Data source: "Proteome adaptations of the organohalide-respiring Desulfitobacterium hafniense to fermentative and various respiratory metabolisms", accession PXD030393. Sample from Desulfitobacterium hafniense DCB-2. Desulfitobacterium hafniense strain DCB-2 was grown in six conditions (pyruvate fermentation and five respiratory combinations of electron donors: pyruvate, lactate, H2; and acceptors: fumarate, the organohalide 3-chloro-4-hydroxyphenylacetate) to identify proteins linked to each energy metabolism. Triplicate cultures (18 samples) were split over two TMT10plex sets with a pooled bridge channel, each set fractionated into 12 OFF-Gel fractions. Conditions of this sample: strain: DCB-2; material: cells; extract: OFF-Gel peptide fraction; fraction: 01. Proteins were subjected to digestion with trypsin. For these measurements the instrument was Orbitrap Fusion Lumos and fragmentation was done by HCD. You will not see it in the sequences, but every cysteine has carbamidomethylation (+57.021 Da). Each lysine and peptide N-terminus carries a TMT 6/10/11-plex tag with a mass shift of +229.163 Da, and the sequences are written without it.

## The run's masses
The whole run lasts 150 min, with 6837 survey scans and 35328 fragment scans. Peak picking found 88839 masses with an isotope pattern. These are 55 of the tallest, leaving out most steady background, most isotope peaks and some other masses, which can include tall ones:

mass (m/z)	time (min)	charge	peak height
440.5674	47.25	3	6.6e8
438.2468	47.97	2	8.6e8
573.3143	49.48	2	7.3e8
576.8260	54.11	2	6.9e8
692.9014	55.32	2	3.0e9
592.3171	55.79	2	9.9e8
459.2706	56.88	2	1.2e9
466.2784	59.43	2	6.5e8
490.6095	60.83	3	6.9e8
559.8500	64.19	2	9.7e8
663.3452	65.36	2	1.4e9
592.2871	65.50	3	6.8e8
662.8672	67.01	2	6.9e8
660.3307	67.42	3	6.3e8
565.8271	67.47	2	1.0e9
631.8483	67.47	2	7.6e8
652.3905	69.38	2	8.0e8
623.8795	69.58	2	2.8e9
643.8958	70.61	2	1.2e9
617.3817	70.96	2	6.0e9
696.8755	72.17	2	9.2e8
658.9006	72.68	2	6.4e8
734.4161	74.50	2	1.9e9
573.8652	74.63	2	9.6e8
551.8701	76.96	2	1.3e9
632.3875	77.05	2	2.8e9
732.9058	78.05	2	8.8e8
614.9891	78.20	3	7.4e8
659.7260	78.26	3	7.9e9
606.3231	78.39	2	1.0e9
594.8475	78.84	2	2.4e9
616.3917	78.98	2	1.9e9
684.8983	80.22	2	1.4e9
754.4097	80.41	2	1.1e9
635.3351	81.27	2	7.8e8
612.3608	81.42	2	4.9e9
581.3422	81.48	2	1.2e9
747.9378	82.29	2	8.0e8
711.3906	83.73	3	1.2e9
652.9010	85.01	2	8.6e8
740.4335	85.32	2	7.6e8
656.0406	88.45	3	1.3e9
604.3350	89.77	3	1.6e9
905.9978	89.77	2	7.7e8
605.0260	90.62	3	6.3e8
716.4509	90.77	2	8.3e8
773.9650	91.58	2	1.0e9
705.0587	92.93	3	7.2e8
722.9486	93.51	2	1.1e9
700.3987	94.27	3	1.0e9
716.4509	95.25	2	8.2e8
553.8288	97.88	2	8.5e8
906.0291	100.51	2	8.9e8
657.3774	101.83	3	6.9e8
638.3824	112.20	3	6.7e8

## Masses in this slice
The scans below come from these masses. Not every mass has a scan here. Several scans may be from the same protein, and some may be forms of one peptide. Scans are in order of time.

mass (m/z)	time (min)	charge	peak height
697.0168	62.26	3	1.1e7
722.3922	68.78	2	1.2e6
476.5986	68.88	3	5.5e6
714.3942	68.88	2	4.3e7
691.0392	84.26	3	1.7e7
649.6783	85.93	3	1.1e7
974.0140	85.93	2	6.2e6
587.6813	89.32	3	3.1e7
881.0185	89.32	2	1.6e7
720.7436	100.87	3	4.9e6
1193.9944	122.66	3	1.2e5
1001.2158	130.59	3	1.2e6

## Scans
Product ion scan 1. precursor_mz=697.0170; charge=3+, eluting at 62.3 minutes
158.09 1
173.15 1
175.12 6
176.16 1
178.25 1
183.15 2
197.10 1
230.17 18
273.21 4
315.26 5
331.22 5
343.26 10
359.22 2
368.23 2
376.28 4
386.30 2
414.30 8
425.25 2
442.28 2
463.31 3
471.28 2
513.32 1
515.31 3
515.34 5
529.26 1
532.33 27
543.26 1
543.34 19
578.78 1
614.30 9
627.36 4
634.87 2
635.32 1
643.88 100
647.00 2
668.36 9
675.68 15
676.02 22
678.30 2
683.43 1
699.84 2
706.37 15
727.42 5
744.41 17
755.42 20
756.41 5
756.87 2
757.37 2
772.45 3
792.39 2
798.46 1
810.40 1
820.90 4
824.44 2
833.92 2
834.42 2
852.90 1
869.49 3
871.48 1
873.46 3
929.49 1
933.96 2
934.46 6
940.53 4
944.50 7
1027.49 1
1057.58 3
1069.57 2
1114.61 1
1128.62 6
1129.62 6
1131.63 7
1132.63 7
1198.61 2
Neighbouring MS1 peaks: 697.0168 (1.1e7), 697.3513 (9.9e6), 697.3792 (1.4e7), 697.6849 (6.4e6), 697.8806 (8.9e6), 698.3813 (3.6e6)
Peaks accounted for: 175.12 y1, 442.28 y4, 513.32 y5, 627.36 y6, 756.41 y7, 869.49 y8, 940.53 y9, 1069.57 y10, 1198.61 y11, 706.37 y13^2, 792.39 y15^2, 359.22 b1, 678.30 b4, 852.90 b14^2, 158.09 y1-NH3, 368.23 y3-NH3, 425.25 y4-NH3, 614.30 b4-CH4SO, 331.22 a1, 675.68 prec-CH4SO^3, 230.17 cleaved tag, 676.02 prec-CH4SO^3 13C
ID: EM(ox)GDGREEAIENAGPIR
Confidence: 0.90
Other possibilities: none

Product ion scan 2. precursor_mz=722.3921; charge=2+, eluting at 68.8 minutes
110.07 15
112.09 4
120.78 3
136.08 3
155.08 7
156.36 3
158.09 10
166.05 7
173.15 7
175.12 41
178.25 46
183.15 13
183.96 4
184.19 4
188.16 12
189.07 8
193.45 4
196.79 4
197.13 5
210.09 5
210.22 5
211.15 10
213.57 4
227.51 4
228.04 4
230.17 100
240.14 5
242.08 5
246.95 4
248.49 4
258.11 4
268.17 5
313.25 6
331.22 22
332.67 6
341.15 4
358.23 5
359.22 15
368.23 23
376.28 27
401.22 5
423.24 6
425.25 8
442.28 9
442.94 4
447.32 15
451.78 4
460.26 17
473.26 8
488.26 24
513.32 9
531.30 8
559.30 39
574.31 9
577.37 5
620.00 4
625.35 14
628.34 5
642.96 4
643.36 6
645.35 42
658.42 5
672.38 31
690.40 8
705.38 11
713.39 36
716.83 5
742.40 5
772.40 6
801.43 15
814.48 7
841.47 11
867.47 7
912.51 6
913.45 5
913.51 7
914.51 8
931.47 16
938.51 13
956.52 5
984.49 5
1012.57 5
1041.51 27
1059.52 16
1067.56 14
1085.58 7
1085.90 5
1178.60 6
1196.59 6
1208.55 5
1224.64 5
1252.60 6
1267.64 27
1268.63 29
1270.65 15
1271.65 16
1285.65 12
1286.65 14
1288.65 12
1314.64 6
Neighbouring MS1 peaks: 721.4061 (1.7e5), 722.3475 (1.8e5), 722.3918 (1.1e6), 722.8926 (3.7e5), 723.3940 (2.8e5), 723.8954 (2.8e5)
Peaks accounted for: nothing assigned
ID: not identified

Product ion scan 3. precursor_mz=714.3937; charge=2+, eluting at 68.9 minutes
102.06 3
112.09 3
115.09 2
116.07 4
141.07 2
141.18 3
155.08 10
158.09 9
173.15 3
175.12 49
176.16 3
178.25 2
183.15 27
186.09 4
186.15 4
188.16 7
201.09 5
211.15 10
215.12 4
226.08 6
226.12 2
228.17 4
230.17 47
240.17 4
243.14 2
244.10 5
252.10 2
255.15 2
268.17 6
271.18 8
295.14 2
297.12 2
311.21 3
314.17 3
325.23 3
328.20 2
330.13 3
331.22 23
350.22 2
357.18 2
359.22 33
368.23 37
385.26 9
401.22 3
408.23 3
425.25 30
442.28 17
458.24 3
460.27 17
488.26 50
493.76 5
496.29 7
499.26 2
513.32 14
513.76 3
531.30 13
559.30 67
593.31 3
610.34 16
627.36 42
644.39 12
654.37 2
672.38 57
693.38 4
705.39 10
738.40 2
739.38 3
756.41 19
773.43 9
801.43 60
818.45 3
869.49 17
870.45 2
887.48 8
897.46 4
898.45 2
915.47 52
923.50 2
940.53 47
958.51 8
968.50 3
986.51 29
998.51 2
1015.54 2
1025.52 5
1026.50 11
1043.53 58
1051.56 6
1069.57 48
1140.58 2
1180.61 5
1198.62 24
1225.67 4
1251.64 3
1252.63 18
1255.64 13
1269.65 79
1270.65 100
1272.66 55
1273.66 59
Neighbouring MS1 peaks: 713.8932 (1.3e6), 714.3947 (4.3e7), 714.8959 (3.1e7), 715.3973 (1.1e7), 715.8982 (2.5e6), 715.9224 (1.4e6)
Against scan 1, this peptide measures about 661.26 Da lighter. Shared peaks include scan 1's y1, y4, y5, y6, y7, y8, y9 and y10.
Peaks accounted for: 175.12 y1, 385.26 y3, 442.28 y4, 513.32 y5, 627.36 y6, 756.41 y7, 869.49 y8, 940.53 y9, 1069.57 y10, 359.22 b1, 488.26 b2, 559.30 b3, 672.38 b4, 801.43 b5, 915.47 b6, 986.51 b7, 1043.53 b8, 1140.58 b9, 158.09 y1-NH3, 271.18 y2-NH3, 368.23 y3-NH3, 425.25 y4-NH3, 496.29 y5-NH3, 610.34 y6-NH3, 738.40 y7-H2O, 739.38 y7-NH3, 923.50 y9-NH3, 1051.56 y10-H2O, 654.37 b4-H2O, 897.46 b6-H2O, 898.45 b6-NH3, 968.50 b7-H2O, 1025.52 b8-H2O, 1026.50 b8-NH3, 331.22 a1, 460.27 a2, 531.30 a3, 644.39 a4, 773.43 a5, 887.48 a6, 958.51 a7, 1015.54 a8, 705.39 prec-H2O^2, 155.08 GP internal, 183.15 PI-CO internal, 186.09 NA internal, 201.09 EA internal, 211.15 PI internal, 226.08 EN-H2O internal, 226.12 AGP internal, 243.14 IE internal, 244.10 EN internal, 268.17 GPI internal, 314.17 EAI internal, 357.18 IEN internal, 102.06 immonium E, 112.09 immonium R-NH3, 230.17 cleaved tag
ID: EEAIENAGPIR
Confidence: 0.99
Other possibilities: none

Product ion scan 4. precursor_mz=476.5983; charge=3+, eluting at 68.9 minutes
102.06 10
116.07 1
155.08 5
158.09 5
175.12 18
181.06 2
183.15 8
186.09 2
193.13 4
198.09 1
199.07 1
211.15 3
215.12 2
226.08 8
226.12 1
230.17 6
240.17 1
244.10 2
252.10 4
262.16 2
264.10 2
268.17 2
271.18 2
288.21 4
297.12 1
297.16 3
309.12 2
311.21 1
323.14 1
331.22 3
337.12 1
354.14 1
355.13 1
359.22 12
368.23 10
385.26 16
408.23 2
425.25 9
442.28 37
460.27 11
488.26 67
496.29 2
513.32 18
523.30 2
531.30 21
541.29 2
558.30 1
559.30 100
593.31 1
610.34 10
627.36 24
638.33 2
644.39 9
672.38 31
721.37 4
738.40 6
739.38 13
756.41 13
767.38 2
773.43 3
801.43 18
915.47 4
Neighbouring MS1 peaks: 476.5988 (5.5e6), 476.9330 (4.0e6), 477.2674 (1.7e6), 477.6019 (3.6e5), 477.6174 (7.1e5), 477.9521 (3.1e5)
The same neutral mass as scan 3, in a different charge state and at about the same time. Shared peaks include that scan's b5, b6, y1, y3, y4, y5, y6 and y7.
Peaks accounted for: 175.12 y1, 288.21 y2, 385.26 y3, 193.13 y3^2, 442.28 y4, 513.32 y5, 627.36 y6, 756.41 y7, 359.22 b1, 488.26 b2, 559.30 b3, 672.38 b4, 801.43 b5, 915.47 b6, 158.09 y1-NH3, 271.18 y2-NH3, 368.23 y3-NH3, 425.25 y4-NH3, 496.29 y5-NH3, 610.34 y6-NH3, 738.40 y7-H2O, 739.38 y7-NH3, 541.29 b3-H2O, 331.22 a1, 460.27 a2, 531.30 a3, 644.39 a4, 773.43 a5, 155.08 GP internal, 183.15 PI-CO internal, 186.09 NA internal, 211.15 PI internal, 226.08 EN-H2O internal, 226.12 AGP internal, 244.10 EN internal, 268.17 GPI internal, 102.06 immonium E, 230.17 cleaved tag
ID: EEAIENAGPIR
Confidence: 0.99
Other possibilities: none

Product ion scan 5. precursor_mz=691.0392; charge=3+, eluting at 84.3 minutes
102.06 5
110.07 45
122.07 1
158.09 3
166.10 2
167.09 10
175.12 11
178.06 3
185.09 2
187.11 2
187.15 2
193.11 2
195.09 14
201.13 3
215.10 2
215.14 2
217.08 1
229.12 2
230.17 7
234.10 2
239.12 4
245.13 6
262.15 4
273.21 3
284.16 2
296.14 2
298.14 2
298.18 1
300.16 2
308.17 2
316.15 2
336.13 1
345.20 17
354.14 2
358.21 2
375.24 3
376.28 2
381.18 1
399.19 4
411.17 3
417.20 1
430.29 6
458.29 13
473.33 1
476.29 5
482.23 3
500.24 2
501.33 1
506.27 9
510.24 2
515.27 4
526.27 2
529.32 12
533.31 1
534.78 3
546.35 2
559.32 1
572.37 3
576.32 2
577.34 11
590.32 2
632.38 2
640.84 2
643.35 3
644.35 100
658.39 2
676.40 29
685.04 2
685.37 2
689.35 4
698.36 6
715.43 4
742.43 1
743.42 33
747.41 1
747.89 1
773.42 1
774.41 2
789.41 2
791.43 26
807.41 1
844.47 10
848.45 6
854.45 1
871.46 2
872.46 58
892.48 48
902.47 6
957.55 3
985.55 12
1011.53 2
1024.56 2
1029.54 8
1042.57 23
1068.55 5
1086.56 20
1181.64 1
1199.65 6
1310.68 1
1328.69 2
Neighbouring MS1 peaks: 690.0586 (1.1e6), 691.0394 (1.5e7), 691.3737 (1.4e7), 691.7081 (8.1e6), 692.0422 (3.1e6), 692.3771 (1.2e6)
Peaks accounted for: 175.12 y1, 262.15 y2, 375.24 y3, 476.29 y4, 577.34 y5, 676.40 y6, 791.43 y7, 892.48 y8, 1029.54 y9, 515.27 y9^2, 1086.56 y10, 1199.65 y11, 1328.69 y12, 345.20 b1, 458.29 b2, 529.32 b3, 644.35 b4, 743.42 b5, 872.46 b6, 985.55 b7, 1042.57 b8, 590.32 b9^2, 640.84 b10^2, 698.36 b11^2, 747.89 b12^2, 158.09 y1-NH3, 245.13 y2-NH3, 358.21 y3-NH3, 559.32 y5-H2O, 658.39 y6-H2O, 773.42 y7-H2O, 774.41 y7-NH3, 1011.53 y9-H2O, 506.27 y9-H2O^2, 1068.55 y10-H2O, 534.78 y10-H2O^2, 1181.64 y11-H2O, 1310.68 y12-H2O, 854.45 b6-H2O, 1024.56 b8-H2O, 689.35 b11-H2O^2, 789.41 b13-H2O^2, 430.29 a2, 501.33 a3, 715.43 a5, 844.47 a6, 957.55 a7, 685.04 prec-H2O^3, 685.37 prec-NH3^3, 167.09 GH-CO internal, 187.11 DV-CO internal, 187.15 TI-CO internal, 195.09 GH internal, 201.13 VT internal, 215.10 DV internal, 215.14 TI internal, 217.08 TD internal, 229.12 VE internal, 239.12 HT internal, 296.14 GHT internal, 298.14 TDV-H2O internal, 300.16 IAD internal, 308.17 LGH internal, 316.15 TDV internal, 336.13 HTD-H2O internal, 354.14 HTD internal, 411.17 GHTD internal, 417.20 TDVT internal, 102.06 immonium E, 110.07 immonium H, 230.17 cleaved tag
ID: DIADVELGHTDVTTISR
Confidence: 0.99
Other possibilities: none

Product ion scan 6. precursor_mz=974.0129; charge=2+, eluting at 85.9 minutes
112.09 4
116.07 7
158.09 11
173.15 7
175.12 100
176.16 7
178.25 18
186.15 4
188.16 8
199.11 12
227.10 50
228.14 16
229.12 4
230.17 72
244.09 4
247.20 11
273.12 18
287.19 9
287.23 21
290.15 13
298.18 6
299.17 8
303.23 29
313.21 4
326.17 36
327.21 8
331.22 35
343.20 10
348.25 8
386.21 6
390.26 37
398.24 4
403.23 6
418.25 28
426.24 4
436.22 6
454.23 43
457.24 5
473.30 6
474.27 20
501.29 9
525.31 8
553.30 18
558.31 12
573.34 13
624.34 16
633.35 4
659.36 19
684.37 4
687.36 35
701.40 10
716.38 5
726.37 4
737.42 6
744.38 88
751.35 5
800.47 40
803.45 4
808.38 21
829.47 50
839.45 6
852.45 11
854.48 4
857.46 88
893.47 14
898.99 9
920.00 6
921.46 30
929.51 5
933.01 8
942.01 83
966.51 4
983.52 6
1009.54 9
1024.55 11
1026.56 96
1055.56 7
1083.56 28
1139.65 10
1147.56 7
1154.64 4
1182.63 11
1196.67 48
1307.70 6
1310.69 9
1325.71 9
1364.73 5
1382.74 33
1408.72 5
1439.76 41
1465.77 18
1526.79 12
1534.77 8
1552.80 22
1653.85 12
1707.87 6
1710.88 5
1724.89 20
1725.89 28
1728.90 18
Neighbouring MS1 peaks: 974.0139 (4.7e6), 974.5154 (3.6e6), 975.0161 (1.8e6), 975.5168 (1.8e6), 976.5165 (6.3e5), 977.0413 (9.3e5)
Peaks accounted for: 175.12 y1, 290.15 y2, 403.23 y3, 474.27 y4, 573.34 y5, 701.40 y6, 800.47 y7, 929.51 y8, 1026.56 y9, 1139.65 y10, 1196.67 y11, 1325.71 y12, 1382.74 y13, 331.22 b1, 418.25 b2, 751.35 b5, 808.38 b6, 921.46 b7, 1147.56 b9, 158.09 y1-NH3, 273.12 y2-NH3, 386.21 y3-NH3, 457.24 y4-NH3, 684.37 y6-NH3, 1009.54 y9-NH3, 1307.70 y12-H2O, 1364.73 y13-H2O, 1465.77 y14-CH4SO, 1552.80 y15-CH4SO, 501.29 b3-CH4SO, 558.31 b4-CH4SO, 687.36 b5-CH4SO, 744.38 b6-CH4SO, 857.46 b7-CH4SO, 1083.56 b9-CH4SO, 1182.63 b10-CH4SO, 1310.69 b11-CH4SO, 1526.79 b13-H2O, 303.23 a1, 390.26 a2, 893.47 a7, 942.01 prec-CH4SO^2, 244.09 GEG internal, 299.17 QVA internal, 326.17 PEV internal, 327.21 VQV internal, 398.24 VQVA internal, 454.23 PEVQ internal, 553.30 PEVQV internal, 624.34 PEVQVA internal, 112.09 immonium R-NH3, 230.17 cleaved tag
ID: TSM(ox)GEGIPEVQVAIDR
Confidence: 0.99
Other possibilities: none

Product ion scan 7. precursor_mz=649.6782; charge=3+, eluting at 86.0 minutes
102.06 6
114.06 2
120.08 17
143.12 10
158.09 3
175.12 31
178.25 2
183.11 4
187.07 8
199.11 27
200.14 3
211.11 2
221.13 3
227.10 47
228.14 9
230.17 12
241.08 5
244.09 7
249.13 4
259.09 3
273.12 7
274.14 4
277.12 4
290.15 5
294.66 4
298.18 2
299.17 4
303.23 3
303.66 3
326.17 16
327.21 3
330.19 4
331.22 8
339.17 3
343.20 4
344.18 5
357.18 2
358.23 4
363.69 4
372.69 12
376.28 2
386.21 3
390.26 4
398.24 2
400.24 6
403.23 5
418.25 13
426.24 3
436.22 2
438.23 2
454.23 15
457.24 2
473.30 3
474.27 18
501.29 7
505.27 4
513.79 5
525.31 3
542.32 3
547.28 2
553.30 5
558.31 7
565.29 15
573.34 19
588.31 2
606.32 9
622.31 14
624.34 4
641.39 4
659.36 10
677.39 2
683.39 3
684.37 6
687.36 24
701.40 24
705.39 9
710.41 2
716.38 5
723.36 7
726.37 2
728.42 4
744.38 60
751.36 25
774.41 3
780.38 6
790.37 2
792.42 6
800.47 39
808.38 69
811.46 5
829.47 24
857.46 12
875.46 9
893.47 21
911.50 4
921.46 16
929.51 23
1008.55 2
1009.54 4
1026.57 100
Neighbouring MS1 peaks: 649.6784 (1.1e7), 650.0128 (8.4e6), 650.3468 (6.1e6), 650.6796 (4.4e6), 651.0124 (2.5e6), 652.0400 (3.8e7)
The same neutral mass as scan 6, in a different charge state and at about the same time. Recurring here: scan 6's y2, y3, y4, y5, y6, y7, y8 and y9.
Peaks accounted for: 175.12 y1, 290.15 y2, 403.23 y3, 474.27 y4, 573.34 y5, 701.40 y6, 800.47 y7, 929.51 y8, 1026.57 y9, 513.79 y9^2, 331.22 b1, 418.25 b2, 565.29 b3, 622.31 b4, 751.36 b5, 808.38 b6, 921.46 b7, 158.09 y1-NH3, 273.12 y2-NH3, 386.21 y3-NH3, 457.24 y4-NH3, 683.39 y6-H2O, 684.37 y6-NH3, 911.50 y8-H2O, 1008.55 y9-H2O, 1009.54 y9-NH3, 505.27 y9-NH3^2, 400.24 b2-H2O, 501.29 b3-CH4SO, 547.28 b3-H2O, 558.31 b4-CH4SO, 687.36 b5-CH4SO, 744.38 b6-CH4SO, 790.37 b6-H2O, 857.46 b7-CH4SO, 303.23 a1, 390.26 a2, 723.36 a5, 780.38 a6, 893.47 a7, 187.07 GE internal, 199.11 PE-CO internal, 200.14 VQ-CO internal, 227.10 PE internal, 228.14 VQ internal, 244.09 GEG internal, 299.17 QVA internal, 326.17 PEV internal, 327.21 VQV internal, 339.17 EVQ-H2O internal, 357.18 EVQ internal, 398.24 VQVA internal, 454.23 PEVQ internal, 553.30 PEVQV internal, 624.34 PEVQVA internal, 102.06 immonium E, 230.17 cleaved tag
ID: TSM(ox)GEGIPEVQVAIDR
Confidence: 0.99
Other possibilities: none

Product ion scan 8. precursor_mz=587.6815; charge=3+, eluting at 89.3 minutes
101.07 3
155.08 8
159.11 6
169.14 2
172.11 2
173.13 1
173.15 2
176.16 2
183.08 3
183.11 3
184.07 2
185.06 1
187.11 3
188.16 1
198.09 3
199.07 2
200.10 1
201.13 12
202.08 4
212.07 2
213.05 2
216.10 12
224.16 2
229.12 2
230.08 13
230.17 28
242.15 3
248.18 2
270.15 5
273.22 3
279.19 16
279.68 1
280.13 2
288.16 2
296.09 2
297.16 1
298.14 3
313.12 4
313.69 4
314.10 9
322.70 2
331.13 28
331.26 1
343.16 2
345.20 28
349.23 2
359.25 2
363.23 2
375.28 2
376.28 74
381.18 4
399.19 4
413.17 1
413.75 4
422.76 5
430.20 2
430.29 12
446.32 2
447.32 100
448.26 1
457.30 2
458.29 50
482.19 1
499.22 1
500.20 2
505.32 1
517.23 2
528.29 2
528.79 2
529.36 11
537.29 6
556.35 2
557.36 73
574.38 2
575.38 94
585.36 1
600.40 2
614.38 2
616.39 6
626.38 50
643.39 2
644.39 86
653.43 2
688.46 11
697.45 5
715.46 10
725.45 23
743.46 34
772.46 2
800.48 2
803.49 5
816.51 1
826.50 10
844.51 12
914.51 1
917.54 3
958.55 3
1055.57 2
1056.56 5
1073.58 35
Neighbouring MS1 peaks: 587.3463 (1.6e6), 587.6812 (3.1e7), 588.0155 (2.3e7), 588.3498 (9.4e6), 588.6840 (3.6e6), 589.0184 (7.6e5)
Peaks accounted for: 376.28 y1, 447.32 y2, 224.16 y2^2, 575.38 y3, 688.46 y4, 803.49 y5, 917.54 y6, 345.20 b1, 458.29 b2, 557.36 b3, 644.39 b4, 743.46 b5, 844.51 b6, 958.55 b7, 1073.58 b8, 359.25 y1-NH3, 279.68 y3-NH3^2, 626.38 b4-H2O, 725.45 b5-H2O, 826.50 b6-H2O, 1055.57 b8-H2O, 1056.56 b8-NH3, 430.29 a2, 529.36 a3, 616.39 a4, 715.46 a5, 816.51 a6, 159.11 VS-CO internal, 172.11 QA-CO internal, 173.13 VT-CO internal, 183.11 VT-H2O internal, 187.11 VS internal, 198.09 TN-H2O internal, 200.10 QA internal, 201.13 VT internal, 202.08 ND-CO internal, 216.10 TN internal, 229.12 DI internal, 230.08 ND internal, 242.15 IQ internal, 270.15 SVT-H2O internal, 288.16 SVT internal, 313.12 TND-H2O internal, 331.13 TND internal, 343.16 NDI internal, 430.20 VTND internal, 101.07 immonium Q, 230.17 cleaved tag
ID: DLVSVTNDIQAK
Confidence: 0.99
Other possibilities: none

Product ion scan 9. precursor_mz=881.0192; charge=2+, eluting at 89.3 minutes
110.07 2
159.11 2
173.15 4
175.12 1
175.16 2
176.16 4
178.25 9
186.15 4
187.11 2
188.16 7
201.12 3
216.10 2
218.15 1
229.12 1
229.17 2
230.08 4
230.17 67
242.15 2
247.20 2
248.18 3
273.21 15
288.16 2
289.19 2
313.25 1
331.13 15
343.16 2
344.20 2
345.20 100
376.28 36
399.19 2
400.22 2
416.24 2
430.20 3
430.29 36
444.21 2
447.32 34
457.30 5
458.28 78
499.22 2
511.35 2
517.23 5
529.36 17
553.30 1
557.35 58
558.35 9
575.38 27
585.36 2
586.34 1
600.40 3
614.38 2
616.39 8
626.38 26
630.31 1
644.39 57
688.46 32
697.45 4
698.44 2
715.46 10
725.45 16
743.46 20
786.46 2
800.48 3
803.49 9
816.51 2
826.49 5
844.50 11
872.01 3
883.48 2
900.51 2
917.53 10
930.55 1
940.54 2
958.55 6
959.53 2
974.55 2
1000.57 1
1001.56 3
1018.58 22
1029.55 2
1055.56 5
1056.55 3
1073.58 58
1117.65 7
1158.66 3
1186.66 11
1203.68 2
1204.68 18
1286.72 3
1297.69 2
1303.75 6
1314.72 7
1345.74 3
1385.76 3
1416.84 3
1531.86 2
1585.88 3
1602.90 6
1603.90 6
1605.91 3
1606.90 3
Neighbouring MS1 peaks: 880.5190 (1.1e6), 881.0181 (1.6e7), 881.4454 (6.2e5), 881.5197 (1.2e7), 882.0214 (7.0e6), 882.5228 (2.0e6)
The same neutral mass as scan 8, in a different charge state and at about the same time. Shared peaks include scan 8's b7, b8, y1, y2, y3, y4, y5 and y6.
Peaks accounted for: 376.28 y1, 447.32 y2, 575.38 y3, 688.46 y4, 803.49 y5, 917.53 y6, 1018.58 y7, 1117.65 y8, 1204.68 y9, 1303.75 y10, 1416.84 y11, 345.20 b1, 458.28 b2, 557.35 b3, 644.39 b4, 743.46 b5, 844.50 b6, 958.55 b7, 1073.58 b8, 1186.66 b9, 1314.72 b10, 1385.76 b11, 558.35 y3-NH3, 786.46 y5-NH3, 900.51 y6-NH3, 1000.57 y7-H2O, 1001.56 y7-NH3, 1286.72 y10-NH3, 626.38 b4-H2O, 725.45 b5-H2O, 826.49 b6-H2O, 940.54 b7-H2O, 1055.56 b8-H2O, 1056.55 b8-NH3, 1297.69 b10-NH3, 430.29 a2, 529.36 a3, 616.39 a4, 715.46 a5, 816.51 a6, 930.55 a7, 1158.66 a9, 872.01 prec-H2O^2, 159.11 VS-CO internal, 187.11 VS internal, 201.12 VT internal, 216.10 TN internal, 229.12 DI internal, 230.08 ND internal, 242.15 IQ internal, 288.16 SVT internal, 331.13 TND internal, 343.16 NDI internal, 430.20 VTND internal, 444.21 TNDI internal, 230.17 cleaved tag
ID: DLVSVTNDIQAK
Confidence: 0.99
Other possibilities: none

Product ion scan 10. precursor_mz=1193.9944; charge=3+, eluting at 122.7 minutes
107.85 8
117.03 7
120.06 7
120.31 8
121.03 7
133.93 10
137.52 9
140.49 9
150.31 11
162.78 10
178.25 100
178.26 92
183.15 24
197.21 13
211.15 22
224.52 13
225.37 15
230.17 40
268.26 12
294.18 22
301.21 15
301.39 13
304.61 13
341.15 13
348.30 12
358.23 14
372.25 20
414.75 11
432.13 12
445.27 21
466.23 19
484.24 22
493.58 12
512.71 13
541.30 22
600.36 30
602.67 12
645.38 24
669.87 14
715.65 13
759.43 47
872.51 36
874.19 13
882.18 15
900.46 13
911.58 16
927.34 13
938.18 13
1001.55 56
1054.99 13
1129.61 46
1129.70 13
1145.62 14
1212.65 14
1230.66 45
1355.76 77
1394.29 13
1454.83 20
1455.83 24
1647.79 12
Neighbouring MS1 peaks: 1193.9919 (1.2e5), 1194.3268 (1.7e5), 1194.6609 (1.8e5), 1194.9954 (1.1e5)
Peaks accounted for: 1145.62 y10, 1355.76 y12, 1454.83 y13, 358.23 b1, 445.27 b2, 645.38 b4, 759.43 b5, 872.51 b6, 1001.55 b7, 1129.61 b8, 1230.66 b9, 669.87 y12-NH3^2, 1212.65 b9-H2O, 484.24 PLGTD internal, 230.17 cleaved tag, 1455.83 y13 13C
ID: QSLSNLEQTPITTPLGTDVPLSQIAEVTIER
Confidence: 0.90
Other possibilities: none

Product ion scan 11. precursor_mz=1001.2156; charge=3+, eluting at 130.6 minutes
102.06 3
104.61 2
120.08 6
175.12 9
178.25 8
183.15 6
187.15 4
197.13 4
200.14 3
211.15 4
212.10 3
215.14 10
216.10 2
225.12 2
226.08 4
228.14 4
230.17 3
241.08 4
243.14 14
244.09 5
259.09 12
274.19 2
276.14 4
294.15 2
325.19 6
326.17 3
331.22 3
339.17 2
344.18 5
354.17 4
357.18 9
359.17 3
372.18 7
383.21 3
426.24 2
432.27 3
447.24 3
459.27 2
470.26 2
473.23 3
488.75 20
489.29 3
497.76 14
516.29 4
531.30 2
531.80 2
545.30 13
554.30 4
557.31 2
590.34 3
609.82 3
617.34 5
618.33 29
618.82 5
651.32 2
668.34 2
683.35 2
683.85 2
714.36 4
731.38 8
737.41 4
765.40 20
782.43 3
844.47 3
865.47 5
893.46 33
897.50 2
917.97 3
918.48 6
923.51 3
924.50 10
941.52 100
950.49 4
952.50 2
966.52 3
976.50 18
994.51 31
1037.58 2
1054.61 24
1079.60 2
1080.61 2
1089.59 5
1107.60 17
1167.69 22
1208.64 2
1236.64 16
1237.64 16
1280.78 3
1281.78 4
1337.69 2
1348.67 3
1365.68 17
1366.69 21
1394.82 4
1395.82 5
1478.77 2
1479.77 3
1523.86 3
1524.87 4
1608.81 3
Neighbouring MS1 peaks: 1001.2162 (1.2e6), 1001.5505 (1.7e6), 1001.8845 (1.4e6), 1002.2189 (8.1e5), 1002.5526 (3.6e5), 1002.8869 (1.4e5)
Peaks accounted for: 175.12 y1, 274.19 y2, 459.27 y4, 516.29 y5, 617.34 y6, 731.38 y7, 844.47 y8, 941.52 y9, 1054.61 y10, 1167.69 y11, 1280.78 y12, 1394.82 y13, 1523.86 y14, 331.22 b1, 432.27 b2, 489.29 b3, 618.33 b4, 765.40 b5, 893.46 b6, 994.51 b7, 1107.60 b8, 1236.64 b9, 1365.68 b10, 1478.77 b11, 714.36 y7-NH3, 923.51 y9-H2O, 924.50 y9-NH3, 1037.58 y10-NH3, 976.50 b7-H2O, 1089.59 b8-H2O, 590.34 a4, 737.41 a5, 865.47 a6, 966.52 a7, 1079.60 a8, 1208.64 a9, 1337.69 a10, 183.15 IP-CO internal, 187.15 TL-CO internal, 197.13 TL-H2O internal, 200.14 NL-CO internal, 211.15 IP internal, 215.14 TL internal, 216.10 NT internal, 225.12 LE-H2O internal, 226.08 EN-H2O internal, 228.14 NL internal, 241.08 EE-H2O internal, 243.14 LE internal, 244.09 EN internal, 259.09 EE internal, 276.14 FQ internal, 325.19 PLN internal, 326.17 TLE-H2O internal, 339.17 IEN-H2O internal, 344.18 TLE internal, 354.17 LEE-H2O internal, 357.18 IEN internal, 372.18 LEE internal, 426.24 PLNT internal, 470.26 IENL internal, 473.23 TLEE internal, 102.06 immonium E, 120.08 immonium F, 230.17 cleaved tag, 1080.61 a8 13C, 1237.64 b9 13C, 1281.78 y12 13C, 1366.69 b10 13C, 1395.82 y13 13C, 1479.77 b11 13C, 1524.87 y14 13C
ID: TTGEFQTLEEIENLLIPLNTGGQVR
Confidence: 0.99
Other possibilities: none

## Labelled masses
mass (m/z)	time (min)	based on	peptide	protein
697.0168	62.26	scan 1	EM(ox)GDGREEAIENAGPIR	Acriflavin resistance protein (B8FWM3)
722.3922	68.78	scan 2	unassigned	-
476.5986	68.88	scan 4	EEAIENAGPIR	Acriflavin resistance protein (B8FWM3)
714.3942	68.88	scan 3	EEAIENAGPIR	Acriflavin resistance protein (B8FWM3)
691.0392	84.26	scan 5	DIADVELGHTDVTTISR	Acriflavin resistance protein (B8FWM3)
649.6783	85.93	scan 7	TSM(ox)GEGIPEVQVAIDR	Acriflavin resistance protein (B8FWM3)
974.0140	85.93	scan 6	TSM(ox)GEGIPEVQVAIDR	Acriflavin resistance protein (B8FWM3)
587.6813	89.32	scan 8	DLVSVTNDIQAK	Acriflavin resistance protein (B8FWM3)
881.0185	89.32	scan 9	DLVSVTNDIQAK	Acriflavin resistance protein (B8FWM3)
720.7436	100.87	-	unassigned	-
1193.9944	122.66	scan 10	QSLSNLEQTPITTPLGTDVPLSQIAEVTIER	Acriflavin resistance protein (B8FWM3)
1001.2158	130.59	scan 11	TTGEFQTLEEIENLLIPLNTGGQVR	Acriflavin resistance protein (B8FWM3)

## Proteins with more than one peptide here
- Scans 1, 3, 4, 5, 6, 7, 8, 9, 10 and 11: 7 peptides of Acriflavin resistance protein (Dhaf_4520, B8FWM3). These scans cover residues 230-254, 257-273, 707-722, 770-800, 824-835 and 944-960 of its 1043 residues.